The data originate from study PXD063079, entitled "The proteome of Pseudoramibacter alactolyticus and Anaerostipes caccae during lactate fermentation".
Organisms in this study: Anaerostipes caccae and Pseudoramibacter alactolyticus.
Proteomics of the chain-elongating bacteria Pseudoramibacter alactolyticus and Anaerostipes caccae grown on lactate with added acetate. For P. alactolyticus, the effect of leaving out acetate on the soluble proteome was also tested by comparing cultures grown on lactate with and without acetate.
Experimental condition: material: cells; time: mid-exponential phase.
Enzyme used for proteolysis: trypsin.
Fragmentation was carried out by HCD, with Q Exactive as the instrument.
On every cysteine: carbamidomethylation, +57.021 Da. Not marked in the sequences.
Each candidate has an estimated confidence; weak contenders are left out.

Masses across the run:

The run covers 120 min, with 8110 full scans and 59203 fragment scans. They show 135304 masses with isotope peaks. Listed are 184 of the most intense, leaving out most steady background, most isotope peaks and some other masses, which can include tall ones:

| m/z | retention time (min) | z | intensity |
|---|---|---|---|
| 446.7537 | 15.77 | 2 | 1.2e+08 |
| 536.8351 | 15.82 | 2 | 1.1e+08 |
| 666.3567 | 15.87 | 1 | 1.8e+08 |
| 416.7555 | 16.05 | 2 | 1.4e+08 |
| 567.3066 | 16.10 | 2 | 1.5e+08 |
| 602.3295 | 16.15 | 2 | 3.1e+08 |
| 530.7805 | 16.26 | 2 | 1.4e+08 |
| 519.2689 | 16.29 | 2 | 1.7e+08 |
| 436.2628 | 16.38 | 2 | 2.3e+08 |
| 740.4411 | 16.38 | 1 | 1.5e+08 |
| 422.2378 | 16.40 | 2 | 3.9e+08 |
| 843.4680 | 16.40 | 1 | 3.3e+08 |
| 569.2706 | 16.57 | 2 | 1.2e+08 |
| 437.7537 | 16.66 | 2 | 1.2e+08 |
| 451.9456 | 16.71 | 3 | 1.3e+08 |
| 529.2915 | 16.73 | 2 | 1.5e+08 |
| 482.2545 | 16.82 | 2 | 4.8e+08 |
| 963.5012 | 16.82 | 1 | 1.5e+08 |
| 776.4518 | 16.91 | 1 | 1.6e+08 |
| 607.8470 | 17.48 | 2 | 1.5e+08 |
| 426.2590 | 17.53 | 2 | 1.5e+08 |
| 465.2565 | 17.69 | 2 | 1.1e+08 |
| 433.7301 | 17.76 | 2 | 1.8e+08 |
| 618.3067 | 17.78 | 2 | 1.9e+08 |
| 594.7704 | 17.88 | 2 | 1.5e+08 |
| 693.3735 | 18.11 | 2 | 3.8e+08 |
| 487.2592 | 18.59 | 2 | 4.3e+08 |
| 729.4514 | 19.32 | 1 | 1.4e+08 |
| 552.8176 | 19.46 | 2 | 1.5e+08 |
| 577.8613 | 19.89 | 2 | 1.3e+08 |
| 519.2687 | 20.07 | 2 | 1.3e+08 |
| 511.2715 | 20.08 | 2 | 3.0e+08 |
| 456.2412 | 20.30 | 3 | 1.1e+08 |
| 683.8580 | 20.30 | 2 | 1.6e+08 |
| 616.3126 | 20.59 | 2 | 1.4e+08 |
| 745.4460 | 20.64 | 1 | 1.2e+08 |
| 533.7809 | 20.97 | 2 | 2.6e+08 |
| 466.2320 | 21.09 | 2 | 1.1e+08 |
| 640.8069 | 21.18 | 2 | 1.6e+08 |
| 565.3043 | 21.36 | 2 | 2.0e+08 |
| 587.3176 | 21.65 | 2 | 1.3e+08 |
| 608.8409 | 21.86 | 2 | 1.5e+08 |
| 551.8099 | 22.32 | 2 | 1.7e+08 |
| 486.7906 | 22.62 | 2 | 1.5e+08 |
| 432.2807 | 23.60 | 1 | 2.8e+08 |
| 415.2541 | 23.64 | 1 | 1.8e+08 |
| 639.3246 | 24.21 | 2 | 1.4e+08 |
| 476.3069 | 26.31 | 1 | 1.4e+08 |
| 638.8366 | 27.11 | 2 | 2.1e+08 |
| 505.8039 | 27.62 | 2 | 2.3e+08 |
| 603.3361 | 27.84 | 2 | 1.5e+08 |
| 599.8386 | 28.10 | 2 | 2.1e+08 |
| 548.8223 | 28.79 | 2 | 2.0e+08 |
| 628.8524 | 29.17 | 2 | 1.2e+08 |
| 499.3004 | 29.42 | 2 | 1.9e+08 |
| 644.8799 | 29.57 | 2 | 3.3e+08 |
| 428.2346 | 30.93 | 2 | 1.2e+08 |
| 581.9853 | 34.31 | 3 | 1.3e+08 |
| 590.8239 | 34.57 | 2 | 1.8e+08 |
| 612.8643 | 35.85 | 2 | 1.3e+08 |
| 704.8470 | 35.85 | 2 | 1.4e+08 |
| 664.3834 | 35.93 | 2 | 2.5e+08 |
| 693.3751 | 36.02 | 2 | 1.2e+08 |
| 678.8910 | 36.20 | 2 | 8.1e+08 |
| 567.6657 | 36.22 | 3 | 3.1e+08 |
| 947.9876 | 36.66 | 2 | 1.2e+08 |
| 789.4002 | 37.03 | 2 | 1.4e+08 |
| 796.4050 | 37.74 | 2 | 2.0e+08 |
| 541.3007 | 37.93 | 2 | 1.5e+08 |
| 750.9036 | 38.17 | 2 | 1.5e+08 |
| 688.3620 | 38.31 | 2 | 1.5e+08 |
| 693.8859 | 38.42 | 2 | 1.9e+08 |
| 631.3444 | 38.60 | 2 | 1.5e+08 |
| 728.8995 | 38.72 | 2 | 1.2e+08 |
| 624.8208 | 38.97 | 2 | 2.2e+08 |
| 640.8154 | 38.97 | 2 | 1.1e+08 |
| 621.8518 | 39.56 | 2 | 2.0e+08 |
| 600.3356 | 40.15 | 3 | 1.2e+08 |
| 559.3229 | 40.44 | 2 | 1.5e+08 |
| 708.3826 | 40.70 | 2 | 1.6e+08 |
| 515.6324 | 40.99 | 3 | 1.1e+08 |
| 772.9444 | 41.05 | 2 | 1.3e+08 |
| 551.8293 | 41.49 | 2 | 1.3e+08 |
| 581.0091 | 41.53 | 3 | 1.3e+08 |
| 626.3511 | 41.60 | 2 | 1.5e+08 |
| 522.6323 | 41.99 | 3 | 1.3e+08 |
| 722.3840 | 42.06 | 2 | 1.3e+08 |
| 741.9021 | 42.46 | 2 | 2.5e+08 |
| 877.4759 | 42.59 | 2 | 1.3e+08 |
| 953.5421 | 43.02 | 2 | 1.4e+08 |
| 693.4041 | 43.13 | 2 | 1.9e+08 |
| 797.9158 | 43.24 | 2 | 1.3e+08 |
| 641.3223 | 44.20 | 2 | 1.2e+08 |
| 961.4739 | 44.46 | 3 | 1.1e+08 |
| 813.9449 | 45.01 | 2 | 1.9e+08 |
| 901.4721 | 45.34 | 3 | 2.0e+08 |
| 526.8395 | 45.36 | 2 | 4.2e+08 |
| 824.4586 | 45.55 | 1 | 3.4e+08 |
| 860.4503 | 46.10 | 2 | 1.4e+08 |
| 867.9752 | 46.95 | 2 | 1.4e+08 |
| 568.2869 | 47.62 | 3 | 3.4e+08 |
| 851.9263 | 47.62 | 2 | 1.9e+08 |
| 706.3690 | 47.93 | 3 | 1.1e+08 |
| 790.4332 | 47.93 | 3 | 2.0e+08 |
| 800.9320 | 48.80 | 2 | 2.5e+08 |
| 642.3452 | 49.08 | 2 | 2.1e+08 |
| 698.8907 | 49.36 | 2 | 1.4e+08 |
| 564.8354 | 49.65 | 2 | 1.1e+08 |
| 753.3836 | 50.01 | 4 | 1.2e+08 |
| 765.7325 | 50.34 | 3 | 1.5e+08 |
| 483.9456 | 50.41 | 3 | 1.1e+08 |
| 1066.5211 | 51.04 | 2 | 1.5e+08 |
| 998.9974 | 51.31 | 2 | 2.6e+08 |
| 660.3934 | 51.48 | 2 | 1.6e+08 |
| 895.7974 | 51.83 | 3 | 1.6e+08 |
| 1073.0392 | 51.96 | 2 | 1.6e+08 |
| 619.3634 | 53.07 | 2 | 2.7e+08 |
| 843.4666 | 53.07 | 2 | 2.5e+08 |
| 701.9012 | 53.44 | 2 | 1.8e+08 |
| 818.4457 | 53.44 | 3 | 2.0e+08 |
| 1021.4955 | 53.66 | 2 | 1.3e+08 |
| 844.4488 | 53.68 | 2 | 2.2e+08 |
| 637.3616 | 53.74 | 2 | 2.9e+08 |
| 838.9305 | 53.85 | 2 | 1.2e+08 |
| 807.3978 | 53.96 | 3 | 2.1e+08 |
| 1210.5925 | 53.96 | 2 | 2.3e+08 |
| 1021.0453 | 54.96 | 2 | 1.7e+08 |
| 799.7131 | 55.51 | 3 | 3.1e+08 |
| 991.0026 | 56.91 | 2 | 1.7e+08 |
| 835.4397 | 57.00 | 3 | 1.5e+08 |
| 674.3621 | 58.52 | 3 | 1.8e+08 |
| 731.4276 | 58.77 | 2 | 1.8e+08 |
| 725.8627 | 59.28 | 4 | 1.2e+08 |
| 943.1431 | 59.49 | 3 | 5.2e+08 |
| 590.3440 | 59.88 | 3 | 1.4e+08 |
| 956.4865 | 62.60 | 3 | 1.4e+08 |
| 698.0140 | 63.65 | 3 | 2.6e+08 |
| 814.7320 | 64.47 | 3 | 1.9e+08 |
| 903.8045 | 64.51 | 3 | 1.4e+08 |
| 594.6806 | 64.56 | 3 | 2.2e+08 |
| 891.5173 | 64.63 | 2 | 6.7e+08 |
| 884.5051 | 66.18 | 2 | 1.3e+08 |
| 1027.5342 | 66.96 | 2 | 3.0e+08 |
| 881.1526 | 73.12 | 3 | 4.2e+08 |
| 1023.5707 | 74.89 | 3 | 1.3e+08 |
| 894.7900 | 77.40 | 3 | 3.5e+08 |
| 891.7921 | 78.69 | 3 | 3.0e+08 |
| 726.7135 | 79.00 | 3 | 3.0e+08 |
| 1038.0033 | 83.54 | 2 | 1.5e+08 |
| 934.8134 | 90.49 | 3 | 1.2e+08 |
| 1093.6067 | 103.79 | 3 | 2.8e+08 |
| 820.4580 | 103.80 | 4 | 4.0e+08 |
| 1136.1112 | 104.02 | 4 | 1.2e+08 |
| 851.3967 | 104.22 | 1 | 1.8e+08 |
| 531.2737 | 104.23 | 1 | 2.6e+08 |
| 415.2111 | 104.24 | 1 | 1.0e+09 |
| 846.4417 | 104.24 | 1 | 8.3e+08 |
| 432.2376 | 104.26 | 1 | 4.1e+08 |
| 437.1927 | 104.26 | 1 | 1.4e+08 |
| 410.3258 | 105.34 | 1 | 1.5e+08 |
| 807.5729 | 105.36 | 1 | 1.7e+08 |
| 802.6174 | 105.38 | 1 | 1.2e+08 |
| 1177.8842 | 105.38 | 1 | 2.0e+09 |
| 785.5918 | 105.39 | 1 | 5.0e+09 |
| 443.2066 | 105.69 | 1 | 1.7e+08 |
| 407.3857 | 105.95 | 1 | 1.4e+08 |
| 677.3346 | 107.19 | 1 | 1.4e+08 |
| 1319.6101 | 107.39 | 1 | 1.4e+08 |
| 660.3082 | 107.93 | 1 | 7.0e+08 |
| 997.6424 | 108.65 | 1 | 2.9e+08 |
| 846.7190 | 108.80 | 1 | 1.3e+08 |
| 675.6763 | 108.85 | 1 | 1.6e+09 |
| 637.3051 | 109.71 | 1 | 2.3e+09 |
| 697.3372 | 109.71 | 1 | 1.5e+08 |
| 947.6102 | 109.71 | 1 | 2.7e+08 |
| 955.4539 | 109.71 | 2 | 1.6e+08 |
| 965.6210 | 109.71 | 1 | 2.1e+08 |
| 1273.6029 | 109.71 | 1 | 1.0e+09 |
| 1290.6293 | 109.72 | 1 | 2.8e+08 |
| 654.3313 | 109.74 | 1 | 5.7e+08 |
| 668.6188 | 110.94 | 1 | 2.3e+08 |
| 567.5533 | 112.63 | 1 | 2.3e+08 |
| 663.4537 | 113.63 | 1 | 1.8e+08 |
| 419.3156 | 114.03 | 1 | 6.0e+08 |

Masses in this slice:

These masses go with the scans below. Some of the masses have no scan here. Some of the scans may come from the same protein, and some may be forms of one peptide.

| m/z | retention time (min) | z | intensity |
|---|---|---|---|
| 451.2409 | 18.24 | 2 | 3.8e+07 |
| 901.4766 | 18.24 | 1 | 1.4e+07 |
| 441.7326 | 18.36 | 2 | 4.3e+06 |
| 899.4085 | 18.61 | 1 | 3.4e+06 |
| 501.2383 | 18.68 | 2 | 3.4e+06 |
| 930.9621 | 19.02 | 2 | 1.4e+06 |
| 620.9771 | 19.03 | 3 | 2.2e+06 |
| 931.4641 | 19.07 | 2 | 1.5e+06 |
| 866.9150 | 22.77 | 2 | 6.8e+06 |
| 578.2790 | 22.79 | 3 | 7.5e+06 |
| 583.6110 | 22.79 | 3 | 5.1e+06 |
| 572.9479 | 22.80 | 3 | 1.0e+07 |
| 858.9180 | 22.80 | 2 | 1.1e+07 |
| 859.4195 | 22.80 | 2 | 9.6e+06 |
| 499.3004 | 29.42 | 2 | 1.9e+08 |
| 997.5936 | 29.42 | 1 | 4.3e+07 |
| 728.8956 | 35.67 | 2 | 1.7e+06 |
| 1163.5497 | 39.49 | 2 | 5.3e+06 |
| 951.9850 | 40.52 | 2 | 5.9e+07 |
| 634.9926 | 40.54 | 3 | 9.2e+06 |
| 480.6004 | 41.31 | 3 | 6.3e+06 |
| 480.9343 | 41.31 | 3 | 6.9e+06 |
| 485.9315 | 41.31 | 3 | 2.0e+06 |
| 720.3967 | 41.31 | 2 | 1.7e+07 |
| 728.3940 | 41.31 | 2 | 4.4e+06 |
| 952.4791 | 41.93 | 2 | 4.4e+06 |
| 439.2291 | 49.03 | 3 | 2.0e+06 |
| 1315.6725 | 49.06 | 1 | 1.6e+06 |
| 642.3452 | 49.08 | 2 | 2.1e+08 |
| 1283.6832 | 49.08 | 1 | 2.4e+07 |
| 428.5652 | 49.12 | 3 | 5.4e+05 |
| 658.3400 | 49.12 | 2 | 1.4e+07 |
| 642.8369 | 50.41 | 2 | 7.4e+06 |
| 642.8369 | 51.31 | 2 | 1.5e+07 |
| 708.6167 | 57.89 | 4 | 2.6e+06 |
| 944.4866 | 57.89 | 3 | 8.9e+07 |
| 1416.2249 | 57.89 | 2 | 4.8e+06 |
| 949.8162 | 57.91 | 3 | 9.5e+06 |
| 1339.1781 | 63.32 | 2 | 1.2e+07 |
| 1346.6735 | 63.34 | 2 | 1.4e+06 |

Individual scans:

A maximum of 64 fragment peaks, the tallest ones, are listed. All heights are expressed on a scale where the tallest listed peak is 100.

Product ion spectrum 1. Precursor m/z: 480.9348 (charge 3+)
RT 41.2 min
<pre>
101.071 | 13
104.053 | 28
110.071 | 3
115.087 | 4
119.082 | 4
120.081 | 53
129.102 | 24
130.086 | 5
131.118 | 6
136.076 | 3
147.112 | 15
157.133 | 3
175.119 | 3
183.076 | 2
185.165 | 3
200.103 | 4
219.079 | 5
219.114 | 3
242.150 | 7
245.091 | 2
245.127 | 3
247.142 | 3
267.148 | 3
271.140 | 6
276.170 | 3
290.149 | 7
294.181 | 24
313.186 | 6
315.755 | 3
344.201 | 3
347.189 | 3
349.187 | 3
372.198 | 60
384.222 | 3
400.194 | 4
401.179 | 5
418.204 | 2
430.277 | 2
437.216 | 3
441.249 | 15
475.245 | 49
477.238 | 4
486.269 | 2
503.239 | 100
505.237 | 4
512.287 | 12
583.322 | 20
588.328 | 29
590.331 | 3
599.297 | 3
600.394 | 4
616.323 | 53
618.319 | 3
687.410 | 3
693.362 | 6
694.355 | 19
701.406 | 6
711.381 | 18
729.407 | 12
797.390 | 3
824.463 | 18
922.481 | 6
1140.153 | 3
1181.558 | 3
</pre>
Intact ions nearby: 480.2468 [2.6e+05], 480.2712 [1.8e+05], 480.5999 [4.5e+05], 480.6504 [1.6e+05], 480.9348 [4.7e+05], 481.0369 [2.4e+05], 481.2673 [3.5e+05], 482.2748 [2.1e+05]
What it could be:
1) RTNMILQAAFFK at M+1 [near certain]
Fragment matches:
503.239,b4
372.198,b3
616.323,b5
120.081,imm. F
475.245,a4
588.328,a5
104.053,imm. M
294.181,y2
129.102,y1-H2O
583.322,y5
694.355,y6-NH3
711.381,y6
824.463,y7
147.112,y1
441.249,y3
101.071,imm. Q
729.407,b6
512.287,y4
242.150,int. LQ
290.149,int. AAF
313.186,int. LQA
271.140,int. QAA
130.086,y1-NH3
200.103,int. QA
344.201,a3
384.222,int. LQAA
219.114,int. AF
276.170,y2-H2O
437.216,int. AAFF
599.297,b5-NH3
418.204,int. QAAF

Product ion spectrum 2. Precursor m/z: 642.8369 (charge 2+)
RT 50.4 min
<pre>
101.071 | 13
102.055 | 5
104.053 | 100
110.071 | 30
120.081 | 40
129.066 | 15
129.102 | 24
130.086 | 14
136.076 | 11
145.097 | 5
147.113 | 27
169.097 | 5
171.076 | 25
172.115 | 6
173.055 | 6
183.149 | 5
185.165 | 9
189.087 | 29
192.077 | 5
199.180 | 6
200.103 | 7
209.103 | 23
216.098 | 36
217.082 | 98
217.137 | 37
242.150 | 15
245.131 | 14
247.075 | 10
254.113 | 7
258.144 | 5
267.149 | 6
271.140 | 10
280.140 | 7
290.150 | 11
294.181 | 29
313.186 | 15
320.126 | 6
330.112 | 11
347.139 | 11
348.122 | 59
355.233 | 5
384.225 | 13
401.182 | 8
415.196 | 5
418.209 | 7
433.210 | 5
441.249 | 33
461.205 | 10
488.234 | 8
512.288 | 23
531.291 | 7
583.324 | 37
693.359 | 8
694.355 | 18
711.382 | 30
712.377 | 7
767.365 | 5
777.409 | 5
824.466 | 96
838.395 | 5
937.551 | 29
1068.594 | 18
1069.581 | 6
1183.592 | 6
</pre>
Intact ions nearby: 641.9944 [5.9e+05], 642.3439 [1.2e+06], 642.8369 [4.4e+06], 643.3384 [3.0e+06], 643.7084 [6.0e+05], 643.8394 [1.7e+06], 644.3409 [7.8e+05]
What it could be:
1) TN(deam)MILQAAFFK [near certain]
Fragment matches:
104.053,imm. M
217.082,b2
824.466,y7
348.122,b3
120.081,imm. F
217.137,int. MI-CO
583.324,y5
441.249,y3
711.382,y6
937.551,y8
189.087,a2
294.181,y2
147.113,y1
129.102,y1-H2O
512.288,y4
1068.594,y9
694.355,y6-NH3
242.150,int. LQ
313.186,int. LQA
130.086,y1-NH3
245.131,int. MI
384.225,int. LQAA
101.071,imm. Q
290.150,int. AAF
330.112,b3-H2O
271.140,int. QAA
461.205,b4
247.075,int. N(deam)M
200.103,int. QA
418.209,int. QAAF
320.126,a3
433.210,a4
355.233,int. ILQ

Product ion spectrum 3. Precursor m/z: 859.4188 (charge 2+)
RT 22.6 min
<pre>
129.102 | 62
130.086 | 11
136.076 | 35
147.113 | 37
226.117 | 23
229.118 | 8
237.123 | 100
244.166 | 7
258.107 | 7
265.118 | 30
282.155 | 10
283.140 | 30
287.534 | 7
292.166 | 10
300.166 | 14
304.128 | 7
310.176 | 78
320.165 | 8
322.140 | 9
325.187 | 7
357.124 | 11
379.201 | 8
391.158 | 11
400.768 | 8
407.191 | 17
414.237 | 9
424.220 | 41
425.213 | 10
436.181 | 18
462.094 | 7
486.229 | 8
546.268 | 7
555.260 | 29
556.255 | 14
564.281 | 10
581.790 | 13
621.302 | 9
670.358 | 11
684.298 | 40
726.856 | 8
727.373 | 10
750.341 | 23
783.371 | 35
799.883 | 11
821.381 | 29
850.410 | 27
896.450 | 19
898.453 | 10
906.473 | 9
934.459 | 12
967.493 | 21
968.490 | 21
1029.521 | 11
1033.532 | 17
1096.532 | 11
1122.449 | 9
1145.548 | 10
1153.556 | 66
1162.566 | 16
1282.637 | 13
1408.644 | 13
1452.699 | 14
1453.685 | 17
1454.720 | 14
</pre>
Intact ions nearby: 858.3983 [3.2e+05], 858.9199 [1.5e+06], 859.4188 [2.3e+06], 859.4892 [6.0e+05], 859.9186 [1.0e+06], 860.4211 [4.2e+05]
What it could be:
1) TYGNKGEAIVEMNYK at M+1 [near certain]
Fragment matches:
237.123,a2
310.176,y2
1153.556,y10
129.102,y1-H2O
424.220,y3
684.298,y5
147.113,y1
783.371,y6
136.076,imm. Y
265.118,b2
555.260,y4
821.381,b8
850.410,precursor-NH3 2+
750.341,b7
968.490,y8 13C
967.493,y8
896.450,y7
436.181,b4
1033.532,b10
407.191,y3-NH3
1162.566,b11
1452.699,y13
300.166,int. GNK
581.790,b11 2+
934.459,b9
1096.532,y9
130.086,y1-NH3
799.883,y14-NH3 2+
292.166,y2-H2O
564.281,b5
1145.548,b11-NH3
621.302,b6
322.140,b3
906.473,a9
726.856,y13 2+
229.118,int. VE
304.128,b3-H2O
546.268,b5-H2O
258.107,int. GEA

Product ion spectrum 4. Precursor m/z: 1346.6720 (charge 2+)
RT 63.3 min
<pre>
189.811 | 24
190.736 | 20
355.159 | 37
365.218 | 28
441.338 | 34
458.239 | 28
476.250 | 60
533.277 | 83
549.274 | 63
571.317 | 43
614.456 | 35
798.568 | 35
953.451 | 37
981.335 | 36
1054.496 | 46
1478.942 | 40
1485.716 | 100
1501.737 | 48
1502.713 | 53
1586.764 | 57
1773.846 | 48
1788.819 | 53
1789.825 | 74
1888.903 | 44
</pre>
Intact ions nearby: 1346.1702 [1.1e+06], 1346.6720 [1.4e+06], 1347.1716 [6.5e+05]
What it could be:
1) GGTFLLNTVW(ox)TPEQINEELPASMK at M+1 [toss-up]
2) GGTFLLNTVWTPEQIN(deam)EELPASM(ox)K [long shot]
Fragment matches, assuming the first:
1485.716,y13
533.277,y5
1789.825,y15 13C
476.250,b5
1586.764,y14
1788.819,y15
571.317,b6-H2O
355.159,int. PEQ
458.239,b5-H2O

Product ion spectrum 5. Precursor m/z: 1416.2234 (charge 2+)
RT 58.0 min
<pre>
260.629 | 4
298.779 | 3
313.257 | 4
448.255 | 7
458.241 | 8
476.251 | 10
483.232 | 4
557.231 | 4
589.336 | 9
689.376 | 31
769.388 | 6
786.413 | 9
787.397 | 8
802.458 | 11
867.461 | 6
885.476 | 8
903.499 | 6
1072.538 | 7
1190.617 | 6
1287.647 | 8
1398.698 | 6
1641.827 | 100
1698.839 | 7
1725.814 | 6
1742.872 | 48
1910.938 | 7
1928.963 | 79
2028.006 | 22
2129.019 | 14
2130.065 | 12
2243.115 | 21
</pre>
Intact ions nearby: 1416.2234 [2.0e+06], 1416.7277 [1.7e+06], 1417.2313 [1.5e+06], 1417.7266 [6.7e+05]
What it could be:
1) GGTFLLNTVWTPEQINEELPASMKR [very likely]
Fragment matches:
1641.827,y14
1928.963,y16
1742.872,y15
689.376,y6
2028.006,y17
2243.115,y19
802.458,y7
476.251,b5
786.413,b8-H2O
589.336,b6
885.476,b9-H2O
458.241,b5-H2O
787.397,b8-NH3
448.255,a5
1910.938,y16-H2O
1072.538,b10-NH3
1190.617,b11
1398.698,b13-H2O
903.499,b9

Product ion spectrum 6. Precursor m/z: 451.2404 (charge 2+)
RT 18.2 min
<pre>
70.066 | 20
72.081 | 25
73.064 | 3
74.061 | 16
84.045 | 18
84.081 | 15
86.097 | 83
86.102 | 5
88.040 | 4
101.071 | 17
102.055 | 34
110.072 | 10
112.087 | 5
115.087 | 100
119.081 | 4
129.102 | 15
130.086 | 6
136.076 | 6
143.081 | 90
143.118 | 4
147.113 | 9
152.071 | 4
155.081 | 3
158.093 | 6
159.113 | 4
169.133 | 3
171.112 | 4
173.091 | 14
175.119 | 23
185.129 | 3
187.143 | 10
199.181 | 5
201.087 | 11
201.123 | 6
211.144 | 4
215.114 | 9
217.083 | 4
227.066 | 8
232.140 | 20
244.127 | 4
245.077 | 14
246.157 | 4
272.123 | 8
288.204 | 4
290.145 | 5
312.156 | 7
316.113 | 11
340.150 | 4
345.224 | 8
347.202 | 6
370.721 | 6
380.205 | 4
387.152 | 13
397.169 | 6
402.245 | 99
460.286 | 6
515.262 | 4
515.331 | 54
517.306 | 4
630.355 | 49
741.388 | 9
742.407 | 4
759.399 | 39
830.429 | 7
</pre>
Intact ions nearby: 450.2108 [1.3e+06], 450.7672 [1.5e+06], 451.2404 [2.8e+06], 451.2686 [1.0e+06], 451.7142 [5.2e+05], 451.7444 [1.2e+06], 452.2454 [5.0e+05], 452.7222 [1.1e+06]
What it could be:
1) AAEDIGLGR [near certain]
Fragment matches:
115.087,a2
402.245,y4
143.081,b2
86.097,imm. L/I
515.331,y5
630.355,y6
759.399,y7
102.055,imm. E
175.119,y1
232.140,y2
84.045,imm. E-H2O
173.091,int. AE-CO
245.077,int. ED
387.152,b4
201.087,int. AE
316.113,int. AED
741.388,y7-H2O
215.114,y2-NH3
345.224,y3
227.066,int. ED-H2O
272.123,b3
830.429,y8
158.093,y1-NH3
112.087,imm. R-NH3
380.205,y7 2+
143.118,int. IG-CO
171.112,int. IG
88.040,imm. D
217.083,int. ED-CO
244.127,a3

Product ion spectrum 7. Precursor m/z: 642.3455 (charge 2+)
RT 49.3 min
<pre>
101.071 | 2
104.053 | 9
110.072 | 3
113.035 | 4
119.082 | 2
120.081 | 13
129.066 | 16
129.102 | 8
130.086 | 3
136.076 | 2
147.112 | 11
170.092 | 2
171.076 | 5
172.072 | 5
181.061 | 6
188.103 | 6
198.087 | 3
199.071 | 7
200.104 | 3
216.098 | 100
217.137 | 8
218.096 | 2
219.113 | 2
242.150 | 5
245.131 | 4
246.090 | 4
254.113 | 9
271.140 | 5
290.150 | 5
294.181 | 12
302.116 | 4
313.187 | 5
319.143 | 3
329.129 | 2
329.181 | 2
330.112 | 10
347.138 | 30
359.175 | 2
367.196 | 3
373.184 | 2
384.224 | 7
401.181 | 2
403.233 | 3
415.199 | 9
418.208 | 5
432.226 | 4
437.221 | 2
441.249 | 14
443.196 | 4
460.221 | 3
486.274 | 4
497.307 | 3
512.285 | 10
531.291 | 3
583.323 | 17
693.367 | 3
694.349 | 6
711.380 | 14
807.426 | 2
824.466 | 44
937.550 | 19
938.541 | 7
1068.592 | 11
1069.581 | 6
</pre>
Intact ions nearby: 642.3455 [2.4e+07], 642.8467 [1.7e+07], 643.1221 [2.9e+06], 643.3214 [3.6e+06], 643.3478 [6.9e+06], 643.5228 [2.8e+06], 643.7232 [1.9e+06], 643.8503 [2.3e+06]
Against scan 2, the neutral mass is about 0.98 Da lighter. Shared peaks include scan 2's y2, y3, y4, y5, y6, y7, y8 and y9. Shifted by that mass: that scan's b2 to 216.098, b3 to 347.138, b4 to 460.221.
What it could be:
1) TNMILQAAFFK [near certain]
Fragment matches:
216.098,b2
824.466,y7
347.138,b3
937.550,y8
583.323,y5
441.249,y3
711.380,y6
120.081,imm. F
294.181,y2
1068.592,y9
147.112,y1
330.112,b3-NH3
512.285,y4
104.053,imm. M
129.102,y1-H2O
217.137,int. MI-CO
384.224,int. LQAA
199.071,b2-NH3
188.103,a2
694.349,y6-NH3
313.187,int. LQA
290.150,int. AAF
271.140,int. QAA
242.150,int. LQ
418.208,int. QAAF
486.274,int. MILQ
245.131,int. MI
443.196,b4-NH3
432.226,a4
246.090,int. NM
319.143,a3
130.086,y1-NH3
198.087,b2-H2O
200.104,int. QA
460.221,b4
218.096,int. NM-CO
359.175,int. NMI
437.221,int. AAFF
219.113,int. AF
329.129,b3-H2O
101.071,imm. Q

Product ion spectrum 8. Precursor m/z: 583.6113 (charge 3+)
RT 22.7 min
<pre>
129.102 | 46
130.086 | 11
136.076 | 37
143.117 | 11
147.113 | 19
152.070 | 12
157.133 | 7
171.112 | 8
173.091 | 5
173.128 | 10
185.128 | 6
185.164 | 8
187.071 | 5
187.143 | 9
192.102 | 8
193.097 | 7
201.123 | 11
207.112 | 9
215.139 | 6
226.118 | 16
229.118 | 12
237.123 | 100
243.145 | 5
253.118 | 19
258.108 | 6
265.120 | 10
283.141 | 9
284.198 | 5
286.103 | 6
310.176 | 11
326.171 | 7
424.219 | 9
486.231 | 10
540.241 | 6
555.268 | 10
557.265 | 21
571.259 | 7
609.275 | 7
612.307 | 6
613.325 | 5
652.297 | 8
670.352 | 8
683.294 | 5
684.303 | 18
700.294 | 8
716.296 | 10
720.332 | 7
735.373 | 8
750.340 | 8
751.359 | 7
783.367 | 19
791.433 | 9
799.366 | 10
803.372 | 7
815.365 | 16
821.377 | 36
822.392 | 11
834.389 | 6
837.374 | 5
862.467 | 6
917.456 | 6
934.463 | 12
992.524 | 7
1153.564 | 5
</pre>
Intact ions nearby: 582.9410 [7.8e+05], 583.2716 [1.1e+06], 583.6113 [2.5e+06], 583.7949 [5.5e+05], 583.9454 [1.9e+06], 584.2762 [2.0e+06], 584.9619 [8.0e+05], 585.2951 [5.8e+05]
What it could be:
1) TYGNKGEAIVEM(diox)NYK [toss-up]
Fragment matches:
237.123,a2
129.102,y1-H2O
136.076,imm. Y
821.377,b8
147.113,y1
815.365,y6
934.463,b9
310.176,y2
130.086,y1-NH3
265.120,b2
716.296,y5
424.219,y3
750.340,b7
803.372,b8-H2O
720.332,b13 2+
258.108,int. GEA
284.198,int. AIV

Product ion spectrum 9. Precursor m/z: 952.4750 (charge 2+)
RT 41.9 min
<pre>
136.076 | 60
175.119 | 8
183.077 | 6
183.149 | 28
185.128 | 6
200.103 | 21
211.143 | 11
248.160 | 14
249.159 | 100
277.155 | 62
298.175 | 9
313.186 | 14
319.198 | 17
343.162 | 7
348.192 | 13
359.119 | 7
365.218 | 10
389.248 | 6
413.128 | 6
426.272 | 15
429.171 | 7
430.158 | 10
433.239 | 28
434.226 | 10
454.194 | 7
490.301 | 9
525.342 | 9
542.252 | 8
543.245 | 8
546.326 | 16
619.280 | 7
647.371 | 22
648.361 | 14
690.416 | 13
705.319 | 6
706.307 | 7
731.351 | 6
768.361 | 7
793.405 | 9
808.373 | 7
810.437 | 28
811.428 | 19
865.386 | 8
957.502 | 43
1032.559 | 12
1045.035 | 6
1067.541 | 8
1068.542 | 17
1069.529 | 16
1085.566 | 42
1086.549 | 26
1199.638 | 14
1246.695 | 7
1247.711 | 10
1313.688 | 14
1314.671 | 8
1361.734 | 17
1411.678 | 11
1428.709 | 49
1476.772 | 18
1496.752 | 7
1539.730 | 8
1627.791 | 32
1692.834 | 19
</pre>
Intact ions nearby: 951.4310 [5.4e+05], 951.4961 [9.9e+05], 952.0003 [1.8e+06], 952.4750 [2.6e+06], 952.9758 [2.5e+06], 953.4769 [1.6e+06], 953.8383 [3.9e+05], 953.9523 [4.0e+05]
What it could be:
1) YIAQNDIQ(deam)FYTINATK [toss-up]
2) YIAQN(deam)DIQFYTINATK [long shot]
The site of the modification is ambiguous.
Fragment matches, assuming the first:
249.159,a2
277.155,b2
136.076,imm. Y
1428.709,y12
957.502,y8
1627.791,y14
433.239,y4
810.437,y7
1086.549,y9
647.371,y6
200.103,int. AQ
319.198,y3
1068.542,y9-H2O
1069.529,y9-NH3
546.326,y5
1199.638,y10
248.160,y2
313.186,int. IAQ
348.192,b3
1411.678,y12-NH3
793.405,y7-NH3
1539.730,y13-NH3
1314.671,y11
429.171,int. AQND
343.162,int. NDI
185.128,int. IA
705.319,b6

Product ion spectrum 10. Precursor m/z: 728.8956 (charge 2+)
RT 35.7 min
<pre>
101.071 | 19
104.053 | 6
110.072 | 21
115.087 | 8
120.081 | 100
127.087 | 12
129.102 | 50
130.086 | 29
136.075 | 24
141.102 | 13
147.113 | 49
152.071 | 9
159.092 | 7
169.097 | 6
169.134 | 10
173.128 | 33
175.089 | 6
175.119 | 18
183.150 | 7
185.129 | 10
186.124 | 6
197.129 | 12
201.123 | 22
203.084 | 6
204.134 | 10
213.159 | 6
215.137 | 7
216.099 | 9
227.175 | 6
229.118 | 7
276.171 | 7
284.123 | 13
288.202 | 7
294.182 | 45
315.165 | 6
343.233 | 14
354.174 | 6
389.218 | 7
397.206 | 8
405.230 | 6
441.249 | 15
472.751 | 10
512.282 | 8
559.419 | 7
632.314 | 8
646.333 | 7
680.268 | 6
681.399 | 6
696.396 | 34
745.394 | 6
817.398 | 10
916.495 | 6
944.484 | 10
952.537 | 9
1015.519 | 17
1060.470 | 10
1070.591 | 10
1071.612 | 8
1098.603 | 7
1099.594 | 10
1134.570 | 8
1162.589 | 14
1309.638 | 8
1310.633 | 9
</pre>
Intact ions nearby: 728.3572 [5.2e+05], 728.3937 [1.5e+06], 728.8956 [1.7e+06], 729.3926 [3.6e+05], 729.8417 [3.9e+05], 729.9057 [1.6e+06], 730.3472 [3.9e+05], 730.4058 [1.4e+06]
What it could be:
1) RTNM(ox)ILQAAFFK at M+1 [near certain]
Fragment matches:
120.081,imm. F
129.102,y1-H2O
147.113,y1
294.182,y2
130.086,y1-NH3
101.071,imm. Q
1015.519,b9
441.249,y3
1162.589,b10
944.484,b8
472.751,b8 2+
1310.633,b11 13C
512.282,y4
1309.638,b11
632.314,b5
276.171,y2-H2O
1098.603,b10-CH4SO
646.333,b11-H2O 2+
745.394,b6
681.399,b6-CH4SO
104.053,imm. M
916.495,a8

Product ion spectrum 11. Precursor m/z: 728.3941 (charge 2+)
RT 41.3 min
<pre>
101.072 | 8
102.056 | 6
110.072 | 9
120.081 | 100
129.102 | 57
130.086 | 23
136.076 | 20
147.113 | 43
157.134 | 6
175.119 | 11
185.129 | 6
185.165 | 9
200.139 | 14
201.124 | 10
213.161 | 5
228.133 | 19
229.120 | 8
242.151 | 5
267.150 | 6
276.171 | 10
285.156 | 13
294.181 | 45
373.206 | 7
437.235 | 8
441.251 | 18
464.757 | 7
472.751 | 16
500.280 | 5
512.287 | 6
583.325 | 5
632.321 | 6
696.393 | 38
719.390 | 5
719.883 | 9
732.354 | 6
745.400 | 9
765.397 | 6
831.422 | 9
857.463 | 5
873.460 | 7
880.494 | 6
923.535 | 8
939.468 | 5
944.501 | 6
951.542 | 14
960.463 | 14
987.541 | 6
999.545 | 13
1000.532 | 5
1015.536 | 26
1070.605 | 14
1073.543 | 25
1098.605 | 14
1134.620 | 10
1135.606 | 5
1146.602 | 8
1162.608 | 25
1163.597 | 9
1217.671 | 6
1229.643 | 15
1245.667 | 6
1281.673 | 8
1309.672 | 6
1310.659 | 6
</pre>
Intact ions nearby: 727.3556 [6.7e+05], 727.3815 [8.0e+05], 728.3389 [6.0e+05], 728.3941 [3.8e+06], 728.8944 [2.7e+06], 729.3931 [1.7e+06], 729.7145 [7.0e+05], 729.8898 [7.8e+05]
Relative to scan 7, the neutral mass is about 172.10 Da heavier. The peaks in common include that scan's y1, y2, y3, y4 and y5. Shifted by that mass: scan 7's b4 to 632.321 (b5 here).
What it could be:
1) RTNM(ox)ILQAAFFK [near certain]
Fragment matches:
120.081,imm. F
129.102,y1-H2O
294.181,y2
147.113,y1
696.393,precursor-CH4SO 2+
1015.536,b9
1162.608,b10
130.086,y1-NH3
441.251,y3
472.751,b8 2+
951.542,b9-CH4SO
1098.605,b10-CH4SO
276.171,y2-H2O
719.883,precursor-NH3 2+
745.400,b6
437.235,b7 2+
101.072,imm. Q
1281.673,y11-H2O
373.206,b6 2+
873.460,b7
987.541,a9
512.287,y4
944.501,b8
632.321,b5
1245.667,b11-CH4SO
1309.672,b11
242.151,int. LQ
583.325,y5
719.390,precursor-H2O 2+

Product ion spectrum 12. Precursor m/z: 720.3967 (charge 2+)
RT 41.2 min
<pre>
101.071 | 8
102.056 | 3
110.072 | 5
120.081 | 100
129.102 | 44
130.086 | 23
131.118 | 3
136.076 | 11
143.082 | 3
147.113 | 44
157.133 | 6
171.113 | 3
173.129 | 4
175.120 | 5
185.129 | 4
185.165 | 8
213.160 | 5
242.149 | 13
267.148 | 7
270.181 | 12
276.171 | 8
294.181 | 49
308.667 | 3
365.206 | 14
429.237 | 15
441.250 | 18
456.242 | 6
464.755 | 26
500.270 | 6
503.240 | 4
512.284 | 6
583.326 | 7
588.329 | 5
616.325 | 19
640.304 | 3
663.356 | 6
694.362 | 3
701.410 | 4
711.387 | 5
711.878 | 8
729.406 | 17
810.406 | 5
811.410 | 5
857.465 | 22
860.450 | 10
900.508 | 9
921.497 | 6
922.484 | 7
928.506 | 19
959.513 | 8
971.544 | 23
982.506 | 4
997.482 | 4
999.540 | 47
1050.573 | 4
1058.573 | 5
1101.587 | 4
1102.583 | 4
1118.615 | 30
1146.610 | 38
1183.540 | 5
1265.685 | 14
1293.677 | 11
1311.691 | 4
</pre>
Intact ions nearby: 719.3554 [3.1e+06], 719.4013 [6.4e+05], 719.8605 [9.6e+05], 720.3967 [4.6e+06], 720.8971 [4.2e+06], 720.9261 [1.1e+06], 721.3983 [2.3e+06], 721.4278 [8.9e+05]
Relative to scan 11, the neutral mass is about 15.99 Da lighter. The peaks in common include scan 11's y1, y2, y3, y4 and y5. Shifted by that mass, divided by the ion's charge: scan 11's b5 to 616.325, b6 to 729.406, b6 2+ to 365.206, b7 to 857.465, b7 2+ to 429.237.
What it could be:
1) RTNMILQAAFFK [near certain]
Fragment matches:
120.081,imm. F
294.181,y2
999.540,b9
129.102,y1-H2O
147.113,y1
1146.610,b10
1118.615,a10
464.755,b8 2+
971.544,a9
130.086,y1-NH3
857.465,b7
616.325,b5
928.506,b8
441.250,y3
729.406,b6
429.237,b7 2+
365.206,b6 2+
1265.685,a11
242.149,int. LQ
1293.677,b11
900.508,a8
101.071,imm. Q
711.878,precursor-NH3 2+
276.171,y2-H2O
583.326,y5
512.284,y4
500.270,b9 2+
456.242,b8-NH3 2+
711.387,y6
588.329,a5
982.506,b9-NH3
503.240,b4
701.410,a6
143.082,int. AA
694.362,y6-NH3

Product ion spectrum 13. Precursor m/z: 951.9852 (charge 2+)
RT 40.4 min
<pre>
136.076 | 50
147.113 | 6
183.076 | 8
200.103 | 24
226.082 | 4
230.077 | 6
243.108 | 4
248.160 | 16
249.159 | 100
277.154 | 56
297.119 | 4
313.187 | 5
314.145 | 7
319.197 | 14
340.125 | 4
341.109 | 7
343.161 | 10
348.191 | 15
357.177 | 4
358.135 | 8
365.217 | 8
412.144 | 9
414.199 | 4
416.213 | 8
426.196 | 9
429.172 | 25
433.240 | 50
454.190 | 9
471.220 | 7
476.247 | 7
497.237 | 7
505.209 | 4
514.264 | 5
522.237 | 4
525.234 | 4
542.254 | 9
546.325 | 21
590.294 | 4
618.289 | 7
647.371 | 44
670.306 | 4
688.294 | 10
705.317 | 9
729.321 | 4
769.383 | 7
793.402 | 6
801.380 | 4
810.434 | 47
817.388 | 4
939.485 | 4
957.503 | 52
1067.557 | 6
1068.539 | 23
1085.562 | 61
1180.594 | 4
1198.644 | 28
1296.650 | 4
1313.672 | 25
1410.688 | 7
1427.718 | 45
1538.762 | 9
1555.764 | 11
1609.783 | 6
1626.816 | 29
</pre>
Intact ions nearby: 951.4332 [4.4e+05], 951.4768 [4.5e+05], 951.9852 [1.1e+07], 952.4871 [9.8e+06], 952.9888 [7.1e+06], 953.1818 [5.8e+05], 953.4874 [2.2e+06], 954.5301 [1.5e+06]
What it could be:
1) YIAQNDIQFYTINATK [near certain]
Fragment matches:
249.159,a2
1085.562,y9
277.154,b2
957.503,y8
433.240,y4
136.076,imm. Y
810.434,y7
1427.718,y12
647.371,y6
1626.816,y14
1198.644,y10
429.172,int. AQND
1313.672,y11
200.103,int. AQ
1068.539,y9-NH3
546.325,y5
248.160,y2
348.191,b3
319.197,y3
1555.764,y13
688.294,b6-NH3
343.161,int. NDI
705.317,b6
416.213,y4-NH3
358.135,int. QND
314.145,int. AQN
1410.688,y12-NH3
471.220,int. QNDI
769.383,y13-H2O 2+
476.247,b4
230.077,int. ND
1067.557,y9-H2O
793.402,y7-NH3
147.113,y1
1609.783,y14-NH3
313.187,int. IAQ
243.108,int. QN
590.294,b5
801.380,b7-NH3
357.177,int. DIQ
939.485,y8-H2O
1296.650,y11-NH3

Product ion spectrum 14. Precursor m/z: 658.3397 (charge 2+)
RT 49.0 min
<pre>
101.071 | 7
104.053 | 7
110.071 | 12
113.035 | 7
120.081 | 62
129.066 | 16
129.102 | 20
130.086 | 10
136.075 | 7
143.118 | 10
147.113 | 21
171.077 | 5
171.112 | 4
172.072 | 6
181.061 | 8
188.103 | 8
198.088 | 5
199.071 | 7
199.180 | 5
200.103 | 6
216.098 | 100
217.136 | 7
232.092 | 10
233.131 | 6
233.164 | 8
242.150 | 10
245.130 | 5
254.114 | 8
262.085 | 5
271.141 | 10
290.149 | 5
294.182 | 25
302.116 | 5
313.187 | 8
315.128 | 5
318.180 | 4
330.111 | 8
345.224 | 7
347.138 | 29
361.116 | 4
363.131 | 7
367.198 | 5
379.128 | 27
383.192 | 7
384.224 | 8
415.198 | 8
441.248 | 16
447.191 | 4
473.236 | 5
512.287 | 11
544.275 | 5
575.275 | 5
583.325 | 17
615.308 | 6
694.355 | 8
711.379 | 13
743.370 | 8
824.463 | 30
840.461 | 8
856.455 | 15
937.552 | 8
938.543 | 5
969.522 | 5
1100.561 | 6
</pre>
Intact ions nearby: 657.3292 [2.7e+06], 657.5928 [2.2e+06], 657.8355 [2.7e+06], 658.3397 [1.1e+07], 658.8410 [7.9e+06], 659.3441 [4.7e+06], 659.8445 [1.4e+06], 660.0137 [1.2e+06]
Relative to scan 7, this peptide measures about 31.99 Da heavier. Recurring here: scan 7's y1, y2, y3, y4, y5, y6, y7 and y8. Moved by the same mass: scan 7's b3 to 379.128.
What it could be:
1) TNM(diox)ILQAAFFK [very likely]
Fragment matches:
216.098,b2
120.081,imm. F
824.463,y7
379.128,b3
294.182,y2
147.113,y1
129.102,y1-H2O
583.325,y5
441.248,y3
711.379,y6
512.287,y4
271.141,int. QAA
242.150,int. LQ
130.086,y1-NH3
694.355,y6-NH3
313.187,int. LQA
188.103,a2
384.224,int. LQAA
937.552,y8
104.053,imm. M
101.071,imm. Q
199.071,b2-NH3
200.103,int. QA
290.149,int. AAF
198.088,b2-H2O
361.116,b3-H2O

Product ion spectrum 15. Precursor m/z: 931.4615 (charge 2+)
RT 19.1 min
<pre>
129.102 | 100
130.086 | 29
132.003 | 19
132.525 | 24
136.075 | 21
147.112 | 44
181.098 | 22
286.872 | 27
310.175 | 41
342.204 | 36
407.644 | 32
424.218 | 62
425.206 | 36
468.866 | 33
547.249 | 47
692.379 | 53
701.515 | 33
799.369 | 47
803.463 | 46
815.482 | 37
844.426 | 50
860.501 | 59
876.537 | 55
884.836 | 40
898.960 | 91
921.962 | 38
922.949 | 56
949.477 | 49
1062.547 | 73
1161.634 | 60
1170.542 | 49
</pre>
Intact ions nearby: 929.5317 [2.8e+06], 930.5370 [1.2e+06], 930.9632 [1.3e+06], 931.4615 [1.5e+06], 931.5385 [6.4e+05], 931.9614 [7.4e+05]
What it could be:
1) KTYGNKGEAIVEM(ox)NYK at M+1 [likely]
2) KTYGNKGEAIVEM(ox)N(deam)YK [long shot]
The 1 Da shift has two readings: isotope or deamidation.
Fragment matches, assuming the first:
129.102,y1-H2O
898.960,precursor-CH4SO 2+
1062.547,b10
424.218,y3
1161.634,b11
692.379,b6
949.477,b9
547.249,b5-NH3
799.369,y6
147.112,y1
310.175,y2
921.962,precursor-H2O 2+
342.204,int. IVE
130.086,y1-NH3
136.075,imm. Y

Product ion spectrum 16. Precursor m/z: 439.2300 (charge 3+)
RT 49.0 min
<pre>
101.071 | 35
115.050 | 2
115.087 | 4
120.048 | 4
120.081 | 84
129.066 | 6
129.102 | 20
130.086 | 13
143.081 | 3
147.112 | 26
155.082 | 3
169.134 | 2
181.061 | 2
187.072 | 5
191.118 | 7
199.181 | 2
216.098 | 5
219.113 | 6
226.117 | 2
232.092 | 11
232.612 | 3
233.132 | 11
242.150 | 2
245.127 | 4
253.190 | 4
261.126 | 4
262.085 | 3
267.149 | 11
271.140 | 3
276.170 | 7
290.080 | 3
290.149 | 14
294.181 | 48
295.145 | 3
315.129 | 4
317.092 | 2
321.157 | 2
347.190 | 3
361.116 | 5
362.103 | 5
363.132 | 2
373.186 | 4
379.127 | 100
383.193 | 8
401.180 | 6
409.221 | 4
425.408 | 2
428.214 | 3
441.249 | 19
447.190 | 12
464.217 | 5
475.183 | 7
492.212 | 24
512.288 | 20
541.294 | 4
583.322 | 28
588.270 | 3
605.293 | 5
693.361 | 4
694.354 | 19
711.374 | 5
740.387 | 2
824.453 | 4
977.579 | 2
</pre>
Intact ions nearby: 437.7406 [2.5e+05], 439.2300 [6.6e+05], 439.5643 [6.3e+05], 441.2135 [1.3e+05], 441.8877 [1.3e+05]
The same neutral mass as scan 14, in a different charge state and at about the same time. Recurring here: that scan's b2, b3, y1, y2, y3, y4, y5 and y6.
What it could be:
1) TNM(diox)ILQAAFFK [very likely]
Fragment matches:
379.127,b3
120.081,imm. F
294.181,y2
101.071,imm. Q
583.322,y5
147.112,y1
492.212,b4
512.288,y4
129.102,y1-H2O
441.249,y3
694.354,y6-NH3
290.149,int. AAF
130.086,y1-NH3
267.149,int. FF-CO
475.183,b4-NH3
276.170,y2-H2O
191.118,int. AF-CO
219.113,int. AF
362.103,b3-NH3
361.116,b3-H2O
216.098,b2
605.293,b5
464.217,a4
711.374,y6
115.087,int. AA-CO
588.270,b5-NH3
143.081,int. AA
271.140,int. QAA
295.145,int. FF
242.150,int. LQ

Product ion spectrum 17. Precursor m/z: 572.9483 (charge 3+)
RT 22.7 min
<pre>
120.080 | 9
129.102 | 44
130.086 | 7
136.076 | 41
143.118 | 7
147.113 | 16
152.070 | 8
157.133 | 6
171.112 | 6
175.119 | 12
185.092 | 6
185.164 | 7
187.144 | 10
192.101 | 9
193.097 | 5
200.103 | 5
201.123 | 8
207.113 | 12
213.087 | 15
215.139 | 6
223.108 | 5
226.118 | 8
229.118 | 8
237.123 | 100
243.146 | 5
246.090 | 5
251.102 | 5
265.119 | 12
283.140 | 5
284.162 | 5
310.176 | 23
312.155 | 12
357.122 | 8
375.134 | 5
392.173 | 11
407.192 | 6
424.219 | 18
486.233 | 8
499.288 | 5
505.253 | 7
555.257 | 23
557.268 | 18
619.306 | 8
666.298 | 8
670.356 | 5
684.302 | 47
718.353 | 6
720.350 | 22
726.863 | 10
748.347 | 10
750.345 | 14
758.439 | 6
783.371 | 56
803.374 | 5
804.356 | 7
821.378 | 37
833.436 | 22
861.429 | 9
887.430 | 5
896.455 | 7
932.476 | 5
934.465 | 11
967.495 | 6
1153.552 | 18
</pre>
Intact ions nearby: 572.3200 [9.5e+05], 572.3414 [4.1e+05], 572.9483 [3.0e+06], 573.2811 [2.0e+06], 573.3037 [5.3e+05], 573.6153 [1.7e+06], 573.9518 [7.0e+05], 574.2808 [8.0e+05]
What it could be:
1) TYGNKGEAIVEMNYK [near certain]
Fragment matches:
237.123,a2
783.371,y6
684.302,y5
129.102,y1-H2O
136.076,imm. Y
821.378,b8
555.257,y4
310.176,y2
1153.552,y10
424.219,y3
147.113,y1
750.345,b7
265.119,b2
934.465,b9
726.863,y13 2+
666.298,y5-H2O
229.118,int. VE
357.122,int. EMN-H2O
201.123,int. VE-CO
130.086,y1-NH3
896.455,y7
804.356,b8-NH3
967.495,y8
407.192,y3-NH3
718.353,y13-NH3 2+
375.134,int. EMN
243.146,int. NK
803.374,b8-H2O
246.090,int. MN

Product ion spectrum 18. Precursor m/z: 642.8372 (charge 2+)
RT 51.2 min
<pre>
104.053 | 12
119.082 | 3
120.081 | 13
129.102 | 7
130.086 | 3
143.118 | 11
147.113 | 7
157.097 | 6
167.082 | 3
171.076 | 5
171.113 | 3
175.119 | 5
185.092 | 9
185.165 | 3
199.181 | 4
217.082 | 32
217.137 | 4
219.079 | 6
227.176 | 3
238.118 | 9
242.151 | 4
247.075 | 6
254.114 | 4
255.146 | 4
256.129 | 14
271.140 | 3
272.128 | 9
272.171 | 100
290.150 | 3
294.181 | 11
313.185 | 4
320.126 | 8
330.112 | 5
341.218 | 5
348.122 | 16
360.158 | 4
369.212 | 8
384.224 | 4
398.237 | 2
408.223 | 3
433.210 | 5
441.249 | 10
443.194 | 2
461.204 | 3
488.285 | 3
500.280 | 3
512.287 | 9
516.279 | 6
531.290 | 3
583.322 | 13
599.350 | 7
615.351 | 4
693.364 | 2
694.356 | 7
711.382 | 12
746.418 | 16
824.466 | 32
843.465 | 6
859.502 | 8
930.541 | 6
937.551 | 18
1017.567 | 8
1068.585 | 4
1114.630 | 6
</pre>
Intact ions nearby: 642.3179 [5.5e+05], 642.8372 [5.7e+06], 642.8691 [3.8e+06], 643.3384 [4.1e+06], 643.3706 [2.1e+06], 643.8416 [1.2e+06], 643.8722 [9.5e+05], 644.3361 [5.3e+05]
The same precursor as scan 2. Shared peaks include scan 2's y2, y3, y4, y5, y6, y7, y8 and y9.
What it could be:
1) TN(deam)MILQAAFFK [near certain]
Fragment matches:
824.466,y7
217.082,b2
937.551,y8
348.122,b3
583.322,y5
120.081,imm. F
104.053,imm. M
711.382,y6
294.181,y2
441.249,y3
512.287,y4
320.126,a3
694.356,y6-NH3
129.102,y1-H2O
147.113,y1
433.210,a4
330.112,b3-H2O
384.224,int. LQAA
360.158,int. N(deam)MI
1068.585,y9
313.185,int. LQA
130.086,y1-NH3
271.140,int. QAA
290.150,int. AAF
461.204,b4
443.194,b4-H2O

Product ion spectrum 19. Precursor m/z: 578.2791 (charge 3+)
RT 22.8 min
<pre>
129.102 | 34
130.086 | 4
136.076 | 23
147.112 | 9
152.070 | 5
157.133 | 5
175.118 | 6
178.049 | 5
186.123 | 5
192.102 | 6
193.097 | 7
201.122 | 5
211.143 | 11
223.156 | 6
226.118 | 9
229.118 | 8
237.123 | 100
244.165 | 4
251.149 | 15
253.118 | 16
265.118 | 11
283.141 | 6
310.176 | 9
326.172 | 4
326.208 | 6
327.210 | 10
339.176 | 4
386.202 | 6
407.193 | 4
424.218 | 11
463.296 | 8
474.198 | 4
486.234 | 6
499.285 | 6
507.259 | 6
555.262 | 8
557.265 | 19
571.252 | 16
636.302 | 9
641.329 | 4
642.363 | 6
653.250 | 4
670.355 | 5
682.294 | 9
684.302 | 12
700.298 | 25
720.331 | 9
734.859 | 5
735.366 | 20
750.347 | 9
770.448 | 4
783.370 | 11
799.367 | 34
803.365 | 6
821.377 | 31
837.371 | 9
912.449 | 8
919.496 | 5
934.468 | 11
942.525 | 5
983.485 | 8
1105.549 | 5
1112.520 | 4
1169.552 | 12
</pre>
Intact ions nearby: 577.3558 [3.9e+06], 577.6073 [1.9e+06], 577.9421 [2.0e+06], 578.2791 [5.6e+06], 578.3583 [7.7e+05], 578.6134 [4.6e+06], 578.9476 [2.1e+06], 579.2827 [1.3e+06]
Against scan 17, the neutral mass is about 15.99 Da heavier. Recurring here: that scan's b2, b7, b8, b9, y1, y2 and y3. Shifted by that mass: that scan's y4 to 571.252, y5 to 700.298, y6 to 799.367, y7 to 912.449, y8 to 983.485.
What it could be:
1) TYGNKGEAIVEM(ox)NYK [near certain]
Fragment matches:
237.123,a2
799.367,y6
129.102,y1-H2O
821.377,b8
700.298,y5
136.076,imm. Y
735.366,y6-CH4SO
571.252,y4
1169.552,y10
265.118,b2
424.218,y3
934.468,b9
636.302,y5-CH4SO
750.347,b7
147.112,y1
310.176,y2
682.294,y5-H2O
983.485,y8
229.118,int. VE
912.449,y7
386.202,int. KGEA
803.365,b8-H2O
507.259,y4-CH4SO
1105.549,y10-CH4SO
186.123,int. KG
201.122,int. VE-CO
734.859,y13 2+
407.193,y3-NH3
130.086,y1-NH3
1112.520,y9

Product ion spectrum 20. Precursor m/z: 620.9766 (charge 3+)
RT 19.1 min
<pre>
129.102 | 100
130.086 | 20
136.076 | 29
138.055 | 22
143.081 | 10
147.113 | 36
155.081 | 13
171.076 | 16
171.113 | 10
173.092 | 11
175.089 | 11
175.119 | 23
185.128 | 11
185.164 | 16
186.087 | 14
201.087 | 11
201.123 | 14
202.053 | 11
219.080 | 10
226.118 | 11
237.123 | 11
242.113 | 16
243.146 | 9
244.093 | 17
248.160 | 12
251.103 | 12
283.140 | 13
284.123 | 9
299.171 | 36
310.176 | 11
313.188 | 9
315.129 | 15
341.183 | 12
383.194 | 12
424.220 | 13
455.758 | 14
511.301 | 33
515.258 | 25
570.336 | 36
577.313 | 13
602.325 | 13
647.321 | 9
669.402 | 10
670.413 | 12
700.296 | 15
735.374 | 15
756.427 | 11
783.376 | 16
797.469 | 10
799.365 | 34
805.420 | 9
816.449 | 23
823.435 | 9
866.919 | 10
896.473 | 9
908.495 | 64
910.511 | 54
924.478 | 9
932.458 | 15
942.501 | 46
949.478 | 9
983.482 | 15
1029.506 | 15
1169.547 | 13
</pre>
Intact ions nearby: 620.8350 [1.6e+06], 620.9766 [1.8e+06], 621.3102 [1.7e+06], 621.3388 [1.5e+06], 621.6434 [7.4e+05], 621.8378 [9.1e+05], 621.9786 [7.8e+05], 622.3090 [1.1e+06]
Compared with scan 19, the neutral mass is about 128.09 Da heavier. Shared peaks include that scan's y1, y2, y3, y5, y6, y8 and y10. Moved by the same mass: that scan's b8 to 949.478 (b9 here).
What it could be:
1) KTYGNKGEAIVEM(ox)NYK [near certain]
Fragment matches:
129.102,y1-H2O
147.113,y1
799.365,y6
136.076,imm. Y
130.086,y1-NH3
983.482,y8
932.458,b9-NH3
700.296,y5
424.220,y3
1169.547,y10
310.176,y2
866.919,y15 2+
949.478,b9

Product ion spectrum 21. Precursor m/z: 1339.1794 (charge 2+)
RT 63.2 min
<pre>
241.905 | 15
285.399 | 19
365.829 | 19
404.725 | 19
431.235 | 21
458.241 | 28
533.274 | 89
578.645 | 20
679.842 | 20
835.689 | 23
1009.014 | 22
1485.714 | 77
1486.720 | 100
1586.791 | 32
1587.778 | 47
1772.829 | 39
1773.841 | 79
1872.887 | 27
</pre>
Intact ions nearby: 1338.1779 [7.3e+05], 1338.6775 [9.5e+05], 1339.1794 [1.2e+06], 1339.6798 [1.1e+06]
What it could be:
1) GGTFLLNTVWTPEQINEELPASMK at M+2 [toss-up]
2) GGTFLLNTVWTPEQIN(deam)EELPASMK at M+1 [long shot]
The 1 Da shift has two readings: isotope or deamidation.
Fragment matches, assuming the first:
1486.720,y13 13C
533.274,y5
1773.841,y15 13C
1485.714,y13
1772.829,y15
1586.791,y14
458.241,b5-H2O

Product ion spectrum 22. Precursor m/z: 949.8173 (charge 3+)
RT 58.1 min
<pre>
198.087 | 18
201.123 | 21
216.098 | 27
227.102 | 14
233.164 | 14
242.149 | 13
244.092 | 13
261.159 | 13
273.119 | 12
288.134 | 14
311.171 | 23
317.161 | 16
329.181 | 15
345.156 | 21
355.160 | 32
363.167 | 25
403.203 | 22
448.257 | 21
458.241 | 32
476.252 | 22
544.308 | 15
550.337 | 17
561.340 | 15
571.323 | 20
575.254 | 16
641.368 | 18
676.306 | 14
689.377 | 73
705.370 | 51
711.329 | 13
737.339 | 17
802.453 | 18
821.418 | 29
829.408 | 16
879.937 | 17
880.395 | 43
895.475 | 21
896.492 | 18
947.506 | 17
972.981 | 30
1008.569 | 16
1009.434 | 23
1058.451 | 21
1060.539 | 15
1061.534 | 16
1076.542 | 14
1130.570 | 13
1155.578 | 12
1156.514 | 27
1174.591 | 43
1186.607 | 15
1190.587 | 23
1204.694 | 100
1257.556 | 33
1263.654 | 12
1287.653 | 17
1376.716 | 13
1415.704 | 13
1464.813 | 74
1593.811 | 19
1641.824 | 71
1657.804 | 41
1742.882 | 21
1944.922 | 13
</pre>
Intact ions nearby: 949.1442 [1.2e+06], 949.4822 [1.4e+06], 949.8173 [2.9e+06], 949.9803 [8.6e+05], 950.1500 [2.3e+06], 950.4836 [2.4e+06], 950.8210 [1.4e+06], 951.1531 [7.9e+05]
Against scan 5, this peptide measures about 16.00 Da heavier. The peaks in common include that scan's b5. Shifted by that mass: that scan's y6 to 705.370, y14 to 1657.804, y16 to 1944.922.
What it could be:
1) GGTFLLNTVWTPEQINEELPASM(ox)KR [very likely]
Fragment matches:
705.370,y6
1657.804,y14
458.241,b5-H2O
355.160,int. PEQ
972.981,y16 2+
216.098,b3
363.167,b4
1190.587,y10
311.171,int. LNT-H2O
476.252,b5
345.156,b4-H2O
448.257,a5
571.323,b6-H2O
198.087,b3-H2O
879.937,y15 2+
947.506,y8
1287.653,b12
829.408,y14 2+
1186.607,y20 2+
329.181,int. LNT
1076.542,y9
711.329,int. PEQINE
1944.922,y16

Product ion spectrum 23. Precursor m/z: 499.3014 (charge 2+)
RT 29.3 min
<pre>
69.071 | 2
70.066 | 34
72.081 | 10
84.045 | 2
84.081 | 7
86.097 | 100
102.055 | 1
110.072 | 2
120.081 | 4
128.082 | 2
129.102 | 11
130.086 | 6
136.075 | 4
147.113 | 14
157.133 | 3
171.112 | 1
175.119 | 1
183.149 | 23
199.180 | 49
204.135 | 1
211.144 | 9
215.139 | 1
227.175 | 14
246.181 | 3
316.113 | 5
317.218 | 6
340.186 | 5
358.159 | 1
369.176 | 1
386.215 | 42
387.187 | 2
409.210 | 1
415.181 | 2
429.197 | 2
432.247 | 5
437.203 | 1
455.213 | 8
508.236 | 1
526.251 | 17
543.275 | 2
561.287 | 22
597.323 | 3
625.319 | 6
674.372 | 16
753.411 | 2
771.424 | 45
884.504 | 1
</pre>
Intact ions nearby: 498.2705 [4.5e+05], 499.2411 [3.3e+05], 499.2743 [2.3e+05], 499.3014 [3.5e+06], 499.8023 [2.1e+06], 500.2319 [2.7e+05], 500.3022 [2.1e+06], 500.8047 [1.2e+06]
What it could be:
1) ILPIEDAVK [near certain]
Fragment matches:
86.097,imm. L/I
199.180,a2
771.424,y7
386.215,y7 2+
70.066,imm. P
183.149,int. LP-CO
561.287,y5
526.251,int. PIEDA
674.372,y6
227.175,b2
147.113,y1
129.102,y1-H2O
72.081,imm. V
211.144,int. LP
455.213,int. PIED
84.081,imm. K-NH3
625.319,int. PIEDAV
130.086,y1-NH3
317.218,y3
340.186,int. PIE
432.247,y4
316.113,int. EDA
246.181,y2
543.275,y5-H2O
415.181,int. EDAV
84.045,imm. E-H2O
753.411,y7-H2O
429.197,int. IEDA
102.055,imm. E
358.159,int. IED
884.504,y8
171.112,int. AV

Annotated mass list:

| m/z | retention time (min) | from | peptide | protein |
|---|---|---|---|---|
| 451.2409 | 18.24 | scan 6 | AAEDIGLGR | nifJ |
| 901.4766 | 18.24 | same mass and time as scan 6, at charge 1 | AAEDIGLGR | nifJ |
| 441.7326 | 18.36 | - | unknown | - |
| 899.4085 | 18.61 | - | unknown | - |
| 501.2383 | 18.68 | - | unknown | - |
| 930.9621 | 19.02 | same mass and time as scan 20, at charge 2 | KTYGNKGEAIVEM(ox)NYK | nifJ |
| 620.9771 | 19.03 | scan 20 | KTYGNKGEAIVEM(ox)NYK | nifJ |
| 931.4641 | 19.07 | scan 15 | KTYGNKGEAIVEM(ox)NYK at M+1 (uncertain) | nifJ |
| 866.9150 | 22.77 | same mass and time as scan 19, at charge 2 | TYGNKGEAIVEM(ox)NYK | nifJ |
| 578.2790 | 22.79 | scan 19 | TYGNKGEAIVEM(ox)NYK | nifJ |
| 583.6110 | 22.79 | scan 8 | TYGNKGEAIVEM(diox)NYK (uncertain) | nifJ, if the peptide is right |
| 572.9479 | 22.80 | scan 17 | TYGNKGEAIVEMNYK | nifJ |
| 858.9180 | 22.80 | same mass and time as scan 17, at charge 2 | TYGNKGEAIVEMNYK | nifJ |
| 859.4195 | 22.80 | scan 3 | TYGNKGEAIVEMNYK at M+1 | nifJ |
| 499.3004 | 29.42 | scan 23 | ILPIEDAVK | nifJ |
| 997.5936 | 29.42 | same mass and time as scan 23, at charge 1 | ILPIEDAVK | nifJ |
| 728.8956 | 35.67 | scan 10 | RTNM(ox)ILQAAFFK at M+1 | nifJ |
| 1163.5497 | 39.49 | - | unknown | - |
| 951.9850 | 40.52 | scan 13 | YIAQNDIQFYTINATK | nifJ |
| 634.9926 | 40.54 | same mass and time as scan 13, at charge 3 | YIAQNDIQFYTINATK | nifJ |
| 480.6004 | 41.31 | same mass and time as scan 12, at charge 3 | RTNMILQAAFFK | nifJ |
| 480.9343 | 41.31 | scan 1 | RTNMILQAAFFK at M+1 | nifJ |
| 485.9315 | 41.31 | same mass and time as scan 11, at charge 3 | RTNM(ox)ILQAAFFK | nifJ |
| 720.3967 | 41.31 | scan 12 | RTNMILQAAFFK | nifJ |
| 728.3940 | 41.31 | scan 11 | RTNM(ox)ILQAAFFK | nifJ |
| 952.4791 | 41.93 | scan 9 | YIAQNDIQ(deam)FYTINATK (site uncertain) | nifJ |
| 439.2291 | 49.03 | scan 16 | TNM(diox)ILQAAFFK | nifJ |
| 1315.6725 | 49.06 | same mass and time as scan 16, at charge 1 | TNM(diox)ILQAAFFK | nifJ |
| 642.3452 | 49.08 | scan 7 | TNMILQAAFFK | nifJ |
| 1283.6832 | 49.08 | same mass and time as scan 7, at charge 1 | TNMILQAAFFK | nifJ |
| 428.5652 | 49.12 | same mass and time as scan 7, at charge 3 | TNMILQAAFFK | nifJ |
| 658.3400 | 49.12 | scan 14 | TNM(diox)ILQAAFFK | nifJ |
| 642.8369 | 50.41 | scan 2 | TN(deam)MILQAAFFK | nifJ |
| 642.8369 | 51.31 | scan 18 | TN(deam)MILQAAFFK | nifJ |
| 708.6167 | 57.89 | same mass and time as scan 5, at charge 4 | GGTFLLNTVWTPEQINEELPASMKR | nifJ |
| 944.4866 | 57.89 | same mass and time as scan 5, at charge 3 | GGTFLLNTVWTPEQINEELPASMKR | nifJ |
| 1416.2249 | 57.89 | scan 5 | GGTFLLNTVWTPEQINEELPASMKR | nifJ |
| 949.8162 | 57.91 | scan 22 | GGTFLLNTVWTPEQINEELPASM(ox)KR | nifJ |
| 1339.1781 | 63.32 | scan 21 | GGTFLLNTVWTPEQINEELPASMK at M+2 (only a guess) | nifJ, if the peptide is right |
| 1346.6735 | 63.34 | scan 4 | GGTFLLNTVW(ox)TPEQINEELPASMK at M+1 (only a guess) | nifJ, if the peptide is right |

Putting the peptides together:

- Scans 1, 2, 3, 5, 6, 7, 9, 10, 11, 12, 13, 14, 15, 16, 17, 18, 19, 20, 22 and 23: 8 peptides of Pyruvate:ferredoxin oxidoreductase (nifJ, E6MEU9). These scans cover residues 511-572, 576-584 and 592-607 of its 1175 residues. Scans 4, 8 and 21 may belong here too.